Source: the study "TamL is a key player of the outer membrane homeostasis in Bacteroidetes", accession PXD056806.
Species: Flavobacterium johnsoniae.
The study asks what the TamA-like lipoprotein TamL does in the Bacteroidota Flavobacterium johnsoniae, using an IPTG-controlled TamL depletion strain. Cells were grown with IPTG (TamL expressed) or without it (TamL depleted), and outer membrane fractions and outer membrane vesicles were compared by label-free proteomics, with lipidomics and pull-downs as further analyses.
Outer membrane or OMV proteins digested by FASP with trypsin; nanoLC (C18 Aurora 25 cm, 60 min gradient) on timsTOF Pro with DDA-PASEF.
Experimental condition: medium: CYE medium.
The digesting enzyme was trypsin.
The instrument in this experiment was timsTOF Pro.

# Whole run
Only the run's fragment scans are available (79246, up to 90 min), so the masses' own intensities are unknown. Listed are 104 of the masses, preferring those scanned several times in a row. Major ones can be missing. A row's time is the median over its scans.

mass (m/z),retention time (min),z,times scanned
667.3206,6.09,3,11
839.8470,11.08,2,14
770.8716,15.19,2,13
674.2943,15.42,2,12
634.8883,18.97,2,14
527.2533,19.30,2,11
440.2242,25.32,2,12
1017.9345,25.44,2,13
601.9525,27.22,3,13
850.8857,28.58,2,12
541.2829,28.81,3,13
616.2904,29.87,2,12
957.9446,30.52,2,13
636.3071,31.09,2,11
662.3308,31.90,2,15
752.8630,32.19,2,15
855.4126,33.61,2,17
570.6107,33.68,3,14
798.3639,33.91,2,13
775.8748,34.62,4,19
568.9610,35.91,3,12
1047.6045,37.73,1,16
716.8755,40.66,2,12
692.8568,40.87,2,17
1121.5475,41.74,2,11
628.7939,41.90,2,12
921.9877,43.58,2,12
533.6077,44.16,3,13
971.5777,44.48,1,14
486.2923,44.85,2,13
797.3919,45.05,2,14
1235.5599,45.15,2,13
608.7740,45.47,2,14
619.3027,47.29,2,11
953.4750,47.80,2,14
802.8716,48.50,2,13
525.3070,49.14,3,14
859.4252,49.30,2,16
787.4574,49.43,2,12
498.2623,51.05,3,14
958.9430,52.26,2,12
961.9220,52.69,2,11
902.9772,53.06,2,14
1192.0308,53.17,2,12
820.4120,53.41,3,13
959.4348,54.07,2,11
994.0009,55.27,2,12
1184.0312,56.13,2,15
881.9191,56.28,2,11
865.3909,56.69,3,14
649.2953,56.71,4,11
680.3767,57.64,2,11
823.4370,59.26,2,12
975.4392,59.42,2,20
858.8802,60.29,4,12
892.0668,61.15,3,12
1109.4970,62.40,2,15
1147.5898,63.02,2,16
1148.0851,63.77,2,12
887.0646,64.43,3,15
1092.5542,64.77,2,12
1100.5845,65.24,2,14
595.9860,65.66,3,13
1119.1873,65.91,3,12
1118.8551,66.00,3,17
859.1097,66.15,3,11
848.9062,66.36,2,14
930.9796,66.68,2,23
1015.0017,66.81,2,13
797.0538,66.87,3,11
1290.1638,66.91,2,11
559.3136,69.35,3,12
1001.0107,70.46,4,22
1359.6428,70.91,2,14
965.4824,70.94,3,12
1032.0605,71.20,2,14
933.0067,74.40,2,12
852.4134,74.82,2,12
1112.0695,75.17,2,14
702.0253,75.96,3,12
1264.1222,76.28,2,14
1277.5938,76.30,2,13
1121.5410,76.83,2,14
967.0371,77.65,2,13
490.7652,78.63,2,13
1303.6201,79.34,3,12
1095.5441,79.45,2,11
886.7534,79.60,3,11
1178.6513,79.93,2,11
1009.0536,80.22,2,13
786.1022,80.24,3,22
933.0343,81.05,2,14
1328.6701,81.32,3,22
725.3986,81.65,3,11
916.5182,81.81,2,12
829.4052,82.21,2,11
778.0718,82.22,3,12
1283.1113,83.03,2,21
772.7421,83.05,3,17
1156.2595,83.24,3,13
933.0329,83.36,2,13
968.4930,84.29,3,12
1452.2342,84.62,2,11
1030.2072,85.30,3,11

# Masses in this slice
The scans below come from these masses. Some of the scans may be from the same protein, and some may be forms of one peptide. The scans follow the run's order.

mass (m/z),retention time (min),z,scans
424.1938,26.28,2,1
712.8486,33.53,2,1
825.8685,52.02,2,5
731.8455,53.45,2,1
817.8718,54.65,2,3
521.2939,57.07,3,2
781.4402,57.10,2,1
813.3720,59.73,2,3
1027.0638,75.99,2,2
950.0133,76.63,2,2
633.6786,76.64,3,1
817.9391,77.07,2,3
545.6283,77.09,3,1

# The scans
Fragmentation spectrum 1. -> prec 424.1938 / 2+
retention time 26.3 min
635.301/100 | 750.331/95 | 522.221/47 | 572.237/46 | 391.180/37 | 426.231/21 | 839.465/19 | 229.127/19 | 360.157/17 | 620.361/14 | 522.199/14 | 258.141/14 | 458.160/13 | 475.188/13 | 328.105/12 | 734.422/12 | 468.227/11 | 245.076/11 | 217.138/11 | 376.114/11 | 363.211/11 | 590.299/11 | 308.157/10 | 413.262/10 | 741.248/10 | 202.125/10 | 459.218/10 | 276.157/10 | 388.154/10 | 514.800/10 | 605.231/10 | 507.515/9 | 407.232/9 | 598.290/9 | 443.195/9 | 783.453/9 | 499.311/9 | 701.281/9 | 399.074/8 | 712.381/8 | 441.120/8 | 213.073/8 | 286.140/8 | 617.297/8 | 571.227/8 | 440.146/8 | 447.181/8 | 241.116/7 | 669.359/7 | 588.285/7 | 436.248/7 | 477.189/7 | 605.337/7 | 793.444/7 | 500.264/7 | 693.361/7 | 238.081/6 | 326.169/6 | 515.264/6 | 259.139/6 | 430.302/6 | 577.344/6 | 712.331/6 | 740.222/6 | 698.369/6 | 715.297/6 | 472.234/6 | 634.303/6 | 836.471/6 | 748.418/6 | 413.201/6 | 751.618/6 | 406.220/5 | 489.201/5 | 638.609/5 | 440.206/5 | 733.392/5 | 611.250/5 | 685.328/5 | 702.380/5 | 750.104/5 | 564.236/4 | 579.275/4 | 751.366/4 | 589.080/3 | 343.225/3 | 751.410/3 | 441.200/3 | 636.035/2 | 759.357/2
Assignments: 635.301 is y5, 750.331 is y6, 522.221 is y4, 572.237 is b5, 391.180 is y3, 360.157 is int. DLM, 258.141 is y2-H2O, 376.114 is int. MDE, 308.157 is b3-H2O, 276.157 is y2, 701.281 is b6, 617.297 is y5-H2O, 326.169 is b3, 489.201 is int. LMDE
Putative peptide: PDLMDEK
Probability: 90%

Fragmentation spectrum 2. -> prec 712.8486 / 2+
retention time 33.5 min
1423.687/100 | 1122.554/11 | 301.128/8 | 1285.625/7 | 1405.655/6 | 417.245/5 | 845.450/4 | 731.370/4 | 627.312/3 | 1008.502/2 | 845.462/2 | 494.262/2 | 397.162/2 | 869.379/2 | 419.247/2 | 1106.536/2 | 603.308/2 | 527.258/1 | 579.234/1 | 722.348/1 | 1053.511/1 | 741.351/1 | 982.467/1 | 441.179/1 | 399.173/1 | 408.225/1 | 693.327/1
Assignments: 1122.554 is y9, 845.450 is y7, 1008.502 is y8, 399.173 is b3-H2O, 693.327 is b5
Putative peptide: (+42.01)-M(+15.99)INYIHIDGYK
Probability: 90%
Probably mixed in: TASLAIM(+15.99)NNPSYK, charge 2, m/z 713.35; its peaks: 494.262 is y4, 722.348 is y6, 869.379 is y7, 982.467 is y8

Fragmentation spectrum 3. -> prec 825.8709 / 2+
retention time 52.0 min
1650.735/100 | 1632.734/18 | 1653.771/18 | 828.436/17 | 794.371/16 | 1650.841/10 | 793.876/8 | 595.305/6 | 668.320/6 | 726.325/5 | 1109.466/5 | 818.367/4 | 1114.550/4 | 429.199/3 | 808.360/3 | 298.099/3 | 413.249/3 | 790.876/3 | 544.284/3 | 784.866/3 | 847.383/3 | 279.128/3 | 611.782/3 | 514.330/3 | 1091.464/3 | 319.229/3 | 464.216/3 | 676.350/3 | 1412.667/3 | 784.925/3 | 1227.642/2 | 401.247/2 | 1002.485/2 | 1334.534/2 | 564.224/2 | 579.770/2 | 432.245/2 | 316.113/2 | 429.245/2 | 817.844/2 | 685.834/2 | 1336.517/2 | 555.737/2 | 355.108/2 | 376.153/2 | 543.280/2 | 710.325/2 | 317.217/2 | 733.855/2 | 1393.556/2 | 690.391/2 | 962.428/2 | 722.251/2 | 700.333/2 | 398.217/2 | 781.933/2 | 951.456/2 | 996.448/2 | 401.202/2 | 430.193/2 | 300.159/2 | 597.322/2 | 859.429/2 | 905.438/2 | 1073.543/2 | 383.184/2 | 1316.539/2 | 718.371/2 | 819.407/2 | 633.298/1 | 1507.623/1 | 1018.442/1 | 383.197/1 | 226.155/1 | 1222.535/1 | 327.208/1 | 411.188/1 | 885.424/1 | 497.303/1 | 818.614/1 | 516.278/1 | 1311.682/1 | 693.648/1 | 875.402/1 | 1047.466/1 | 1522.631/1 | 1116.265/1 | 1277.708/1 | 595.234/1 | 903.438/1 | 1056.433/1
Assignments: 1650.735 is precursor, 793.876 is precursor-CH4SO(2+), 595.305 is y5, 668.320 is y11(2+), 1109.466 is y9, 429.199 is b4, 298.099 is b3-H2O, 847.383 is y7, 611.782 is y10(2+), 1091.464 is y9-H2O, 1334.534 is b11, 432.245 is y4, 316.113 is b3, 710.325 is y6, 317.217 is y3, 962.428 is y8, 401.202 is a4, 1222.535 is y10, 411.188 is b4-H2O, 1056.433 is b9
Putative peptide: EADLLM(+15.99)DHDYDGIK
Probability: 90%

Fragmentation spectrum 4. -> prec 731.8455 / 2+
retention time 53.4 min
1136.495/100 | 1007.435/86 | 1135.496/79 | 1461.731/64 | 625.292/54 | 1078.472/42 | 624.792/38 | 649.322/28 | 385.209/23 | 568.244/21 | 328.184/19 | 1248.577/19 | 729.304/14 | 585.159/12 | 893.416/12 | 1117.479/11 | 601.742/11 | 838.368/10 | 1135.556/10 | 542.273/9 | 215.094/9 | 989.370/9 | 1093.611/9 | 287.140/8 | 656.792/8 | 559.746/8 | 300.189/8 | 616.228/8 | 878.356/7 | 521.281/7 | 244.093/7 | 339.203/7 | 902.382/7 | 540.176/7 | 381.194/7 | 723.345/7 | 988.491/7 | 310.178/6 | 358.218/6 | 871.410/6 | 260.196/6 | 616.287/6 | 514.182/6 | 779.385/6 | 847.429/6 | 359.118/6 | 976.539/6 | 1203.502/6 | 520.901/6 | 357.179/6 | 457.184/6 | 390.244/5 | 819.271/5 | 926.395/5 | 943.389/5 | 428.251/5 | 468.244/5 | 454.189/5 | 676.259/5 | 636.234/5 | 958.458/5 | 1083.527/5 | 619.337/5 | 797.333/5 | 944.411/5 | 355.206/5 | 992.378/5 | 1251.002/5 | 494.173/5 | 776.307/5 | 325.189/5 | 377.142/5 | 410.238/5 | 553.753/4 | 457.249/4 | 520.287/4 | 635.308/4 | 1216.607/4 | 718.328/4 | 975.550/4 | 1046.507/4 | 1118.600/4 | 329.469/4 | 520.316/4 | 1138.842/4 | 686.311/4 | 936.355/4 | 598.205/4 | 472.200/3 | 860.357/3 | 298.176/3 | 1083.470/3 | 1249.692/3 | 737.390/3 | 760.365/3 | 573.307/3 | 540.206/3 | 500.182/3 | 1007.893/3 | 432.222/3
Assignments: 1136.495 is y10 iso1, 1007.435 is y8, 1135.496 is y10, 625.292 is y11(2+) iso1, 1078.472 is y9, 624.792 is y11(2+), 649.322 is y5, 385.209 is b4, 568.244 is y10(2+), 328.184 is b3, 1248.577 is y11, 1117.479 is y10-H2O, 559.746 is y10-NH3(2+), 300.189 is a3, 244.093 is int. GAD, 310.178 is b3-H2O, 260.196 is y2, 616.287 is y11-NH3(2+), 359.118 is int. DDQ, 1203.502 is b11, 357.179 is int. LGAD, 943.389 is b9, 797.333 is b8-NH3, 520.287 is y4, 686.311 is b7, 760.365 is y6-NH3
Putative peptide: DVLGADDQEMELK
Probability: 90%

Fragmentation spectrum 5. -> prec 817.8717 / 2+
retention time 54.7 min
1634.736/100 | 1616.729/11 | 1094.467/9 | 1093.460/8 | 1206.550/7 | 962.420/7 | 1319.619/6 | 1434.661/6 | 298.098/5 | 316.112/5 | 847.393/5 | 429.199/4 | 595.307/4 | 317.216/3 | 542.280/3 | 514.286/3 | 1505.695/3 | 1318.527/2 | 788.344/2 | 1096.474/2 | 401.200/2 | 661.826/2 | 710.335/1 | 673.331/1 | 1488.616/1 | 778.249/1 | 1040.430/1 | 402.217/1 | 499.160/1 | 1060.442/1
Compared with scan 3, this peptide measures about 16.00 Da lighter. The peaks in common include scan 3's b3, b4, y3, y5, y6, y7 and y8. Moved by the same mass: scan 3's b9 to 1040.430, b11 to 1318.527, y9 to 1093.460, y10 to 1206.550.
Assignments: 1634.736 is precursor, 1094.467 is y9 iso1, 1093.460 is y9, 1206.550 is y10, 962.420 is y8, 1319.619 is y11, 1434.661 is y12, 298.098 is b3-H2O, 316.112 is b3, 847.393 is y7, 429.199 is b4, 595.307 is y5, 317.216 is y3, 542.280 is b5, 514.286 is a5, 1505.695 is y13, 1318.527 is b11, 788.344 is b7, 401.200 is a4, 710.335 is y6, 673.331 is b6, 1488.616 is b13, 1040.430 is b9, 499.160 is int. MDHD
Putative peptide: EADLLMDHDYDGIK
Probability: 99%

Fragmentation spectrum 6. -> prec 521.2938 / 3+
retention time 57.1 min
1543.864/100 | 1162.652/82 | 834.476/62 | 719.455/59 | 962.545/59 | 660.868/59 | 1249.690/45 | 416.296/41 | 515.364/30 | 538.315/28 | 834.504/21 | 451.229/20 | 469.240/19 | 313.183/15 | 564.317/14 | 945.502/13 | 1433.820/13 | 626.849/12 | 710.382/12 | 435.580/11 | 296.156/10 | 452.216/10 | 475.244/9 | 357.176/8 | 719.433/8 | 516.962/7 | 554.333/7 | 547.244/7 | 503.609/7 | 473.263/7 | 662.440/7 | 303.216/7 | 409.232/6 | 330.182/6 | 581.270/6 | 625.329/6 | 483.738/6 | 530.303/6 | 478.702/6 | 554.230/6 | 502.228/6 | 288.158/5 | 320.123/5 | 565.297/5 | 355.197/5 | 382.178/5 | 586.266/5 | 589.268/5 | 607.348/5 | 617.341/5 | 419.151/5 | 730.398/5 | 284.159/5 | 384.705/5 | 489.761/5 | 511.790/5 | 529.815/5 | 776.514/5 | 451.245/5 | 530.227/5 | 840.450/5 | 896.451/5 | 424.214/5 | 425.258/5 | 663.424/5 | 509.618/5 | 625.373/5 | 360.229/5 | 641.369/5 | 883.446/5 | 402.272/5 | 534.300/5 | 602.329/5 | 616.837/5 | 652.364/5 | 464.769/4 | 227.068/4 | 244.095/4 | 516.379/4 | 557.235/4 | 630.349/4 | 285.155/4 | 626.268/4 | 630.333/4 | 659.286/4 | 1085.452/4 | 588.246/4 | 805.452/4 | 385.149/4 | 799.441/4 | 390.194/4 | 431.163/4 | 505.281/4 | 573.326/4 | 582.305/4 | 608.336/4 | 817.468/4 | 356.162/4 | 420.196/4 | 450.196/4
Assignments: 1162.652 is y10, 834.476 is y7, 719.455 is y6, 962.545 is y8, 660.868 is y12(2+), 1249.690 is y11, 416.296 is y3, 515.364 is y4, 538.315 is y9(2+), 469.240 is b5-H2O, 313.183 is b3, 945.502 is y8-NH3, 1433.820 is y13, 710.382 is b7-H2O, 296.156 is b3-NH3, 357.176 is int. LQD, 473.263 is y8-NH3(2+), 662.440 is y5, 303.216 is y2, 409.232 is y7-NH3(2+), 320.123 is int. DGF, 617.341 is y11-NH3(2+) iso1, 360.229 is y6(2+), 616.837 is y11-NH3(2+), 652.364 is y12-NH3(2+), 573.326 is y10-NH3(2+), 817.468 is y7-NH3
Putative peptide: QLASSLQDGFVLKR
Probability: 99%

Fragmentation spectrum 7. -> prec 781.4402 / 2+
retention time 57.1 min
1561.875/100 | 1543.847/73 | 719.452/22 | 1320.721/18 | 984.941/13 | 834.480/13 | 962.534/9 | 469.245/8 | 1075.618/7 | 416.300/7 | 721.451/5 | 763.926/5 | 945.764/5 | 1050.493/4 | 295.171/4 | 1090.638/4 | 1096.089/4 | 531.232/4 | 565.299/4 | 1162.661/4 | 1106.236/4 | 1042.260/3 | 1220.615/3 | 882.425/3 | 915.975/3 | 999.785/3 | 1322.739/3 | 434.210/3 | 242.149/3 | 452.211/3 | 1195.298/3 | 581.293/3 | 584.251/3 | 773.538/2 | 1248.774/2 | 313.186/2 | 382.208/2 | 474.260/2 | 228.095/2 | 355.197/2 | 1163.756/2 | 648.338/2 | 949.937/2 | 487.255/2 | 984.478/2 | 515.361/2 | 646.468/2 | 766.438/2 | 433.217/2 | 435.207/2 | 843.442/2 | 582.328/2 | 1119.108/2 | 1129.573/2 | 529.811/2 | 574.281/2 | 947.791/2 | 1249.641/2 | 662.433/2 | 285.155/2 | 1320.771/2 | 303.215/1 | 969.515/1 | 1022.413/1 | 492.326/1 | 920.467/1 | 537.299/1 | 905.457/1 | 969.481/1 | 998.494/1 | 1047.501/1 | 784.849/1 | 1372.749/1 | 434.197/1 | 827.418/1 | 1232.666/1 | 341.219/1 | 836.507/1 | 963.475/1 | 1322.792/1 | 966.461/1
The same neutral mass as scan 6, at another charge and at about the same time. Recurring here: that scan's y2, y3, y4, y5, y6, y7, y8 and y10.
Assignments: 1561.875 is precursor, 719.452 is y6, 1320.721 is y12, 834.480 is y7, 962.534 is y8, 469.245 is b5-H2O, 1075.618 is y9, 416.300 is y3, 295.171 is b3-H2O, 1162.661 is y10, 882.425 is b9-H2O, 242.149 is b2, 313.186 is b3, 382.208 is b4-H2O, 487.255 is b5, 515.361 is y4, 582.328 is b6-H2O, 1129.573 is b11-NH3, 529.811 is y9-NH3(2+), 662.433 is y5, 303.215 is y2, 1047.501 is b10, 1232.666 is y11-NH3
Putative peptide: QLASSLQDGFVLKR
Probability: 99%

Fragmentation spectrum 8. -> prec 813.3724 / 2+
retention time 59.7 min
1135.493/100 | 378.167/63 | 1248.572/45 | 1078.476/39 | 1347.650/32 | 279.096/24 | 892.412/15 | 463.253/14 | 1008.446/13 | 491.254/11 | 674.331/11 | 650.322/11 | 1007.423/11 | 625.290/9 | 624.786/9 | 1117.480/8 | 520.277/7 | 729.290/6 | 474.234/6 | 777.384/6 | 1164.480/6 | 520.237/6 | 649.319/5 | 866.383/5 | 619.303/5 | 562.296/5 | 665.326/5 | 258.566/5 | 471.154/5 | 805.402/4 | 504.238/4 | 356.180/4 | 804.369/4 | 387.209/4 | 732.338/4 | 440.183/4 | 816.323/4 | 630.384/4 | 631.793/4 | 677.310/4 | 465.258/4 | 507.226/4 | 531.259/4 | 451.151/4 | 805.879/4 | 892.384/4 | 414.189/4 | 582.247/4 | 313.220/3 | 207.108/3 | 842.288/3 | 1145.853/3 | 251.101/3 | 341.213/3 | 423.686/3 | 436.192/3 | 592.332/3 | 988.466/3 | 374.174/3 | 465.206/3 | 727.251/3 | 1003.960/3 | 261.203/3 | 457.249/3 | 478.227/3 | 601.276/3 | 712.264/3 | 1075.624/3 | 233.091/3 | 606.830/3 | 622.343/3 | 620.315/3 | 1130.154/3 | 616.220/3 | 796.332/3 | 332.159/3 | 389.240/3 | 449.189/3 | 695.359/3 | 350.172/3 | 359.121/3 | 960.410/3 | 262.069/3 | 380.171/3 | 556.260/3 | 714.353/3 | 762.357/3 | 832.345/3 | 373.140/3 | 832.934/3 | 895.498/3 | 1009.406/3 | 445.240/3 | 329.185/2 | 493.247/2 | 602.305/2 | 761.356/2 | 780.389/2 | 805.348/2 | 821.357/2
Relative to scan 4, this peptide measures about 163.05 Da heavier. The peaks in common include that scan's y4, y5, y8, y9, y10, y11 and y11(2+).
Assignments: 1135.493 is y10, 378.167 is b3, 1248.572 is y11, 1078.476 is y9, 1347.650 is y12, 279.096 is b2, 892.412 is y7, 463.253 is a4, 491.254 is b4, 674.331 is y12(2+), 1007.423 is y8, 625.290 is y11(2+) iso1, 624.786 is y11(2+), 1117.480 is y10-H2O, 520.277 is y4, 777.384 is y6, 649.319 is y5, 619.303 is b6, 665.326 is y12-H2O(2+), 804.369 is precursor-H2O(2+), 251.101 is a2, 374.174 is int. MEL, 389.240 is y3, 350.172 is a3, 359.121 is int. DDQ, 960.410 is b9-NH3
Putative peptide: YDVLGADDQEMELK
Probability: 99%

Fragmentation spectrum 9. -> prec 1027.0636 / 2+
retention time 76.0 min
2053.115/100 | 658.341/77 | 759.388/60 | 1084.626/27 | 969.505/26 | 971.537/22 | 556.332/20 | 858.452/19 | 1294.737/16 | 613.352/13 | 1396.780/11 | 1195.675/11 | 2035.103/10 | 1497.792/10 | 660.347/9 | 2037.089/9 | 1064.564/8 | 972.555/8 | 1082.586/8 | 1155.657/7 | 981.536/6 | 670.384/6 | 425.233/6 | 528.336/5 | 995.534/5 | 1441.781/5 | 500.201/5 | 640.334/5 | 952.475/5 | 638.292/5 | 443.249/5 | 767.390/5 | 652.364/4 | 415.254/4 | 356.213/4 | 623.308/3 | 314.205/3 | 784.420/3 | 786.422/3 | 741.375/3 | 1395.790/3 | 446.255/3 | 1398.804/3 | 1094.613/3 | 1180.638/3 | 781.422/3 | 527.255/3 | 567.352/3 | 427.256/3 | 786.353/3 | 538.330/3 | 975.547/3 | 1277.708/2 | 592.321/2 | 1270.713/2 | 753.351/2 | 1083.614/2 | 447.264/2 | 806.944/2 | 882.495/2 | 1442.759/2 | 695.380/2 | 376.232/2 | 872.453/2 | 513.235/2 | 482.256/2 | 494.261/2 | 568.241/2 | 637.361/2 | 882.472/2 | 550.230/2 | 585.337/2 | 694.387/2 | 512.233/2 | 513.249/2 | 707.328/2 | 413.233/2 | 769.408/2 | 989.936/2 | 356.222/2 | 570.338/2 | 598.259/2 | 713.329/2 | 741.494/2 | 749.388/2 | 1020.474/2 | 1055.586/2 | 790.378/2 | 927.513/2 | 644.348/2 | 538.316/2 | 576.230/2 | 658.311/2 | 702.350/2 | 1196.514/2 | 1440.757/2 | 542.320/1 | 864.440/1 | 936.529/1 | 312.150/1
Assignments: 2053.115 is precursor, 658.341 is y6, 759.388 is y7, 1084.626 is y10, 969.505 is b10, 971.537 is y9, 556.332 is b5, 858.452 is y8, 1294.737 is b13, 613.352 is b6, 1195.675 is b12, 1497.792 is y15, 1064.564 is b11-H2O, 1082.586 is b11, 1155.657 is y11, 670.384 is b7, 425.233 is b4-H2O, 528.336 is a5, 640.334 is y6-H2O, 952.475 is b10-NH3, 443.249 is b4, 767.390 is b8-NH3, 652.364 is b7-H2O, 415.254 is a4, 314.205 is b3, 784.420 is b8, 741.375 is y7-H2O, 1395.790 is b14, 446.255 is y4, 538.330 is b5-H2O, 1277.708 is b13-NH3, 512.233 is int. PDADI, 749.388 is y15(2+), 1440.757 is y14
Putative peptide: SLLELGGNNAIIVTPDADIK
Probability: 99%

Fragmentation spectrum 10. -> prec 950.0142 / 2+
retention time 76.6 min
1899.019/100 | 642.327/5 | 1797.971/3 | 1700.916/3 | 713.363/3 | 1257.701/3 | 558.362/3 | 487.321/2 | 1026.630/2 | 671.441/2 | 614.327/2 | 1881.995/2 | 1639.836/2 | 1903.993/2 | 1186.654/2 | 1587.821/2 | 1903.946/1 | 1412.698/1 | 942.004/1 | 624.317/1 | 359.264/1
Assignments: 1899.019 is precursor, 642.327 is b6, 1797.971 is y16, 1700.916 is y15, 713.363 is b7, 1257.701 is y11, 558.362 is y5, 487.321 is y4, 1026.630 is y9, 671.441 is y6, 1639.836 is b15, 1186.654 is y10, 1587.821 is y14, 1412.698 is b13, 624.317 is b6-H2O, 359.264 is y3
Putative peptide: TPLC(+57.02)GIAC(+57.02)QNIIAQVIK
Probability: 99%

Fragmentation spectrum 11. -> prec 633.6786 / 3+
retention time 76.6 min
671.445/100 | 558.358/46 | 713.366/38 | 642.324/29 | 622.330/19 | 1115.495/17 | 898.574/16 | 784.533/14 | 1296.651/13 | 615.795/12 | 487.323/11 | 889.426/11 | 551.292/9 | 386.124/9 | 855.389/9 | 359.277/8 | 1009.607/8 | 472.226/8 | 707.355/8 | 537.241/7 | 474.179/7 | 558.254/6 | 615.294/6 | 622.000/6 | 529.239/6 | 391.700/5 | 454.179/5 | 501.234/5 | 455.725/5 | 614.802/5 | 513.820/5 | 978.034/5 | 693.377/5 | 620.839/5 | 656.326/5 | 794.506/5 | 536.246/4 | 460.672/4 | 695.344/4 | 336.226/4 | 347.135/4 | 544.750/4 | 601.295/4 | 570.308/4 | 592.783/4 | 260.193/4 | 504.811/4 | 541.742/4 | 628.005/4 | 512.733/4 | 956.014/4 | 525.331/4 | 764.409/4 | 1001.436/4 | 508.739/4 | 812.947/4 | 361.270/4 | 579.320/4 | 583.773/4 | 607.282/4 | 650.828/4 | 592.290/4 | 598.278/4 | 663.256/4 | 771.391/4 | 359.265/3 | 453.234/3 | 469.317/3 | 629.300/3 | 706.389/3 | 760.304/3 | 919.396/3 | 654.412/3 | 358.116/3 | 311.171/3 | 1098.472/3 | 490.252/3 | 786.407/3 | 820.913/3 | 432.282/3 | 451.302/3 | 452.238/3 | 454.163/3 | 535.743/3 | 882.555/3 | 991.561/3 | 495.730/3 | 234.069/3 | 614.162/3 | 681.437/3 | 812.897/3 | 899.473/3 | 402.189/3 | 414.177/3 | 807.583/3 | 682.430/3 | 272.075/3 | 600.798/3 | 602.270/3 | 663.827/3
The same neutral mass as scan 10, at another charge and at about the same time. Recurring here: scan 10's b6, b7, y3, y4, y5 and y6.
Assignments: 671.445 is y6, 558.358 is y5, 713.366 is b7, 642.324 is b6, 1115.495 is b10, 898.574 is y8, 784.533 is y7, 487.323 is y4, 855.389 is b8-H2O, 1009.607 is y9-NH3, 472.226 is b4, 474.179 is int. AC(+57.02)QN, 529.239 is b5, 513.820 is y9(2+), 620.839 is y11-NH3(2+), 695.344 is b7-H2O, 336.226 is y6(2+), 260.193 is y2, 628.005 is precursor-NH3(3+), 1001.436 is b9, 359.265 is y3, 654.412 is y6-NH3, 1098.472 is b10-NH3, 899.473 is y16(2+)
Putative peptide: TPLC(+57.02)GIAC(+57.02)QNIIAQVIK
Probability: 99%

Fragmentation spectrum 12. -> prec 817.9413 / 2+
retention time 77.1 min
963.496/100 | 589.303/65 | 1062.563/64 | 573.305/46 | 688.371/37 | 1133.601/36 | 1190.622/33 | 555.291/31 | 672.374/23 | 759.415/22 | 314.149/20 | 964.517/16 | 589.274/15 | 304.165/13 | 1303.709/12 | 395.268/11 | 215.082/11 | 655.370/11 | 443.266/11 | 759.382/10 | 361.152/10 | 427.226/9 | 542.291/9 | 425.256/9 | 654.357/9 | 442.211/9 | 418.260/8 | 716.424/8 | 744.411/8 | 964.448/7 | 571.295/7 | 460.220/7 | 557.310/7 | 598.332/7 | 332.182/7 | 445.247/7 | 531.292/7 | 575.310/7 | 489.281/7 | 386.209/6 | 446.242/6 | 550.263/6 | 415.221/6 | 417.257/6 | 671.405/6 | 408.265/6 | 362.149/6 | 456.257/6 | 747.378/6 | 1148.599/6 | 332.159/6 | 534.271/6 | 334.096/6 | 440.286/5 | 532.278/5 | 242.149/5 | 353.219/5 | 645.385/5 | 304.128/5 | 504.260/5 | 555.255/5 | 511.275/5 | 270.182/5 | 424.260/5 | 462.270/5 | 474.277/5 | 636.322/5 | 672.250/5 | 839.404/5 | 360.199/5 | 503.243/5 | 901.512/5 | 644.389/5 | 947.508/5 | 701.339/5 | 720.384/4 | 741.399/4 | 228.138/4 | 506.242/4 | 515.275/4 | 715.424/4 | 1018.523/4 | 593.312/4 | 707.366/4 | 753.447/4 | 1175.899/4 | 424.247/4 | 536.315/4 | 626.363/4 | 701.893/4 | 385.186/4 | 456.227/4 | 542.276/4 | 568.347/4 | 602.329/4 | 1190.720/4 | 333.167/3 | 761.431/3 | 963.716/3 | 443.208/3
Assignments: 963.496 is y10, 589.303 is y6, 1062.563 is y11, 573.305 is b6, 688.371 is y7, 1133.601 is y12, 1190.622 is y13, 555.291 is b6-H2O, 672.374 is b7, 759.415 is y8, 314.149 is b3-H2O, 304.165 is a3, 1303.709 is y14, 215.082 is b2-H2O, 654.357 is b7-H2O, 571.295 is y6-H2O, 445.247 is b4, 332.159 is b3, 532.278 is y5, 242.149 is int. IGA, 270.182 is int. VIG, 360.199 is y3, 947.508 is b10, 741.399 is y8-H2O, 701.893 is y15(2+)
Putative peptide: MTVIGAVFGAVGTAGQR
Probability: 99%

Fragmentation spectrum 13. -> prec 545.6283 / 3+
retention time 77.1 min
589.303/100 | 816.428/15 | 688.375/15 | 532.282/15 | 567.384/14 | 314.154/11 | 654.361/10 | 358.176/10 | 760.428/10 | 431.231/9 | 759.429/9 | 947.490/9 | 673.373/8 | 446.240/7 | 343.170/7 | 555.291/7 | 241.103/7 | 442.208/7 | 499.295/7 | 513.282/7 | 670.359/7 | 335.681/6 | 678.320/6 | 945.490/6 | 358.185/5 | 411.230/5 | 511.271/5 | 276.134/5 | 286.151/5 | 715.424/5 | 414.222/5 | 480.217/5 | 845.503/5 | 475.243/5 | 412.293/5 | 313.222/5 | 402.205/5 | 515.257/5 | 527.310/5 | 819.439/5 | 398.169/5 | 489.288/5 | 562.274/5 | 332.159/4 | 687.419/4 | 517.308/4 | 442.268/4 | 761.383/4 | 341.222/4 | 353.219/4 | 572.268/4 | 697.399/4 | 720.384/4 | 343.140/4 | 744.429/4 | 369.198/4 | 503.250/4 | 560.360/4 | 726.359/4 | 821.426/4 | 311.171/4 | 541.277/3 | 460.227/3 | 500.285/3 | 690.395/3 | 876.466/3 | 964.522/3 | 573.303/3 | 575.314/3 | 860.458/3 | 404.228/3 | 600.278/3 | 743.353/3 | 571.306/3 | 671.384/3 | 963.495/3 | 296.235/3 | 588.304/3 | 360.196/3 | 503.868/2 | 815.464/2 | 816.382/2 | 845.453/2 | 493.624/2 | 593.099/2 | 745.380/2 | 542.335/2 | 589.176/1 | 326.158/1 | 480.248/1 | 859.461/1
Same neutral mass as scan 12, at another charge and at about the same time. Recurring here: scan 12's b3, b6, b10, y3, y5, y6, y7 and y10.
Assignments: 589.303 is y6, 816.428 is y9, 688.375 is y7, 532.282 is y5, 314.154 is b3-H2O, 654.361 is b7-H2O, 431.231 is y4, 947.490 is b10, 343.170 is y3-NH3, 555.291 is b6-H2O, 670.359 is y7-H2O, 335.681 is y7-H2O(2+), 945.490 is y10-H2O, 276.134 is int. FGA, 286.151 is y2-NH3, 515.257 is y5-NH3, 819.439 is b8, 332.159 is b3, 572.268 is y6-NH3, 876.466 is b9, 573.303 is b6, 963.495 is y10, 360.196 is y3
Putative peptide: MTVIGAVFGAVGTAGQR
Probability: 99%

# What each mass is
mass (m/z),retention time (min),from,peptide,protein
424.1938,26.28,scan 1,PDLMDEK,Cytochrome c oxidase cbb3-type subunit 3 (A0A1M7BGB3)
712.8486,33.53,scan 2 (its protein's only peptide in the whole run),(+42.01)-M(+15.99)INYIHIDGYK,ATPase-like protein (A5FDJ0) (rests on one peptide)
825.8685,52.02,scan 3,EADLLM(+15.99)DHDYDGIK,Cytochrome c oxidase cbb3-type subunit 3 (A0A1M7BGB3)
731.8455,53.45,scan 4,DVLGADDQEMELK,Cytochrome c oxidase cbb3-type subunit 3 (A0A1M7BGB3)
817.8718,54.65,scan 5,EADLLMDHDYDGIK,Cytochrome c oxidase cbb3-type subunit 3 (A0A1M7BGB3)
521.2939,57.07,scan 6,QLASSLQDGFVLKR,mraZ
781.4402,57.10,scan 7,QLASSLQDGFVLKR,mraZ
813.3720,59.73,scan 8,YDVLGADDQEMELK,Cytochrome c oxidase cbb3-type subunit 3 (A0A1M7BGB3)
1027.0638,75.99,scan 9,SLLELGGNNAIIVTPDADIK,aldehyde dehydrogenase (NAD(+)) (A0A1M6QA88)
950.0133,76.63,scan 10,TPLC(+57.02)GIAC(+57.02)QNIIAQVIK,aldehyde dehydrogenase (NAD(+)) (A0A1M6QA88)
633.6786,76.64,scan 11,TPLC(+57.02)GIAC(+57.02)QNIIAQVIK,aldehyde dehydrogenase (NAD(+)) (A0A1M6QA88)
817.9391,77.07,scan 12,MTVIGAVFGAVGTAGQR,aldehyde dehydrogenase (NAD(+)) (A0A1M6QA88)
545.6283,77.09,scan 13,MTVIGAVFGAVGTAGQR,aldehyde dehydrogenase (NAD(+)) (A0A1M6QA88)

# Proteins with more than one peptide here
- Scans 1, 3, 4, 5 and 8: 4 peptides of Cytochrome c oxidase cbb3-type subunit 3 (SAMN05444388_105283, A0A1M7BGB3). These scans cover residues 107-120, 148-161 and 179-185 of its 313 residues.
- Scans 9, 10, 11, 12 and 13: 3 peptides of aldehyde dehydrogenase (NAD(+)) (SAMN05444388_101725, A0A1M6QA88). These scans cover residues 196-212 and 266-302 of its 517 residues.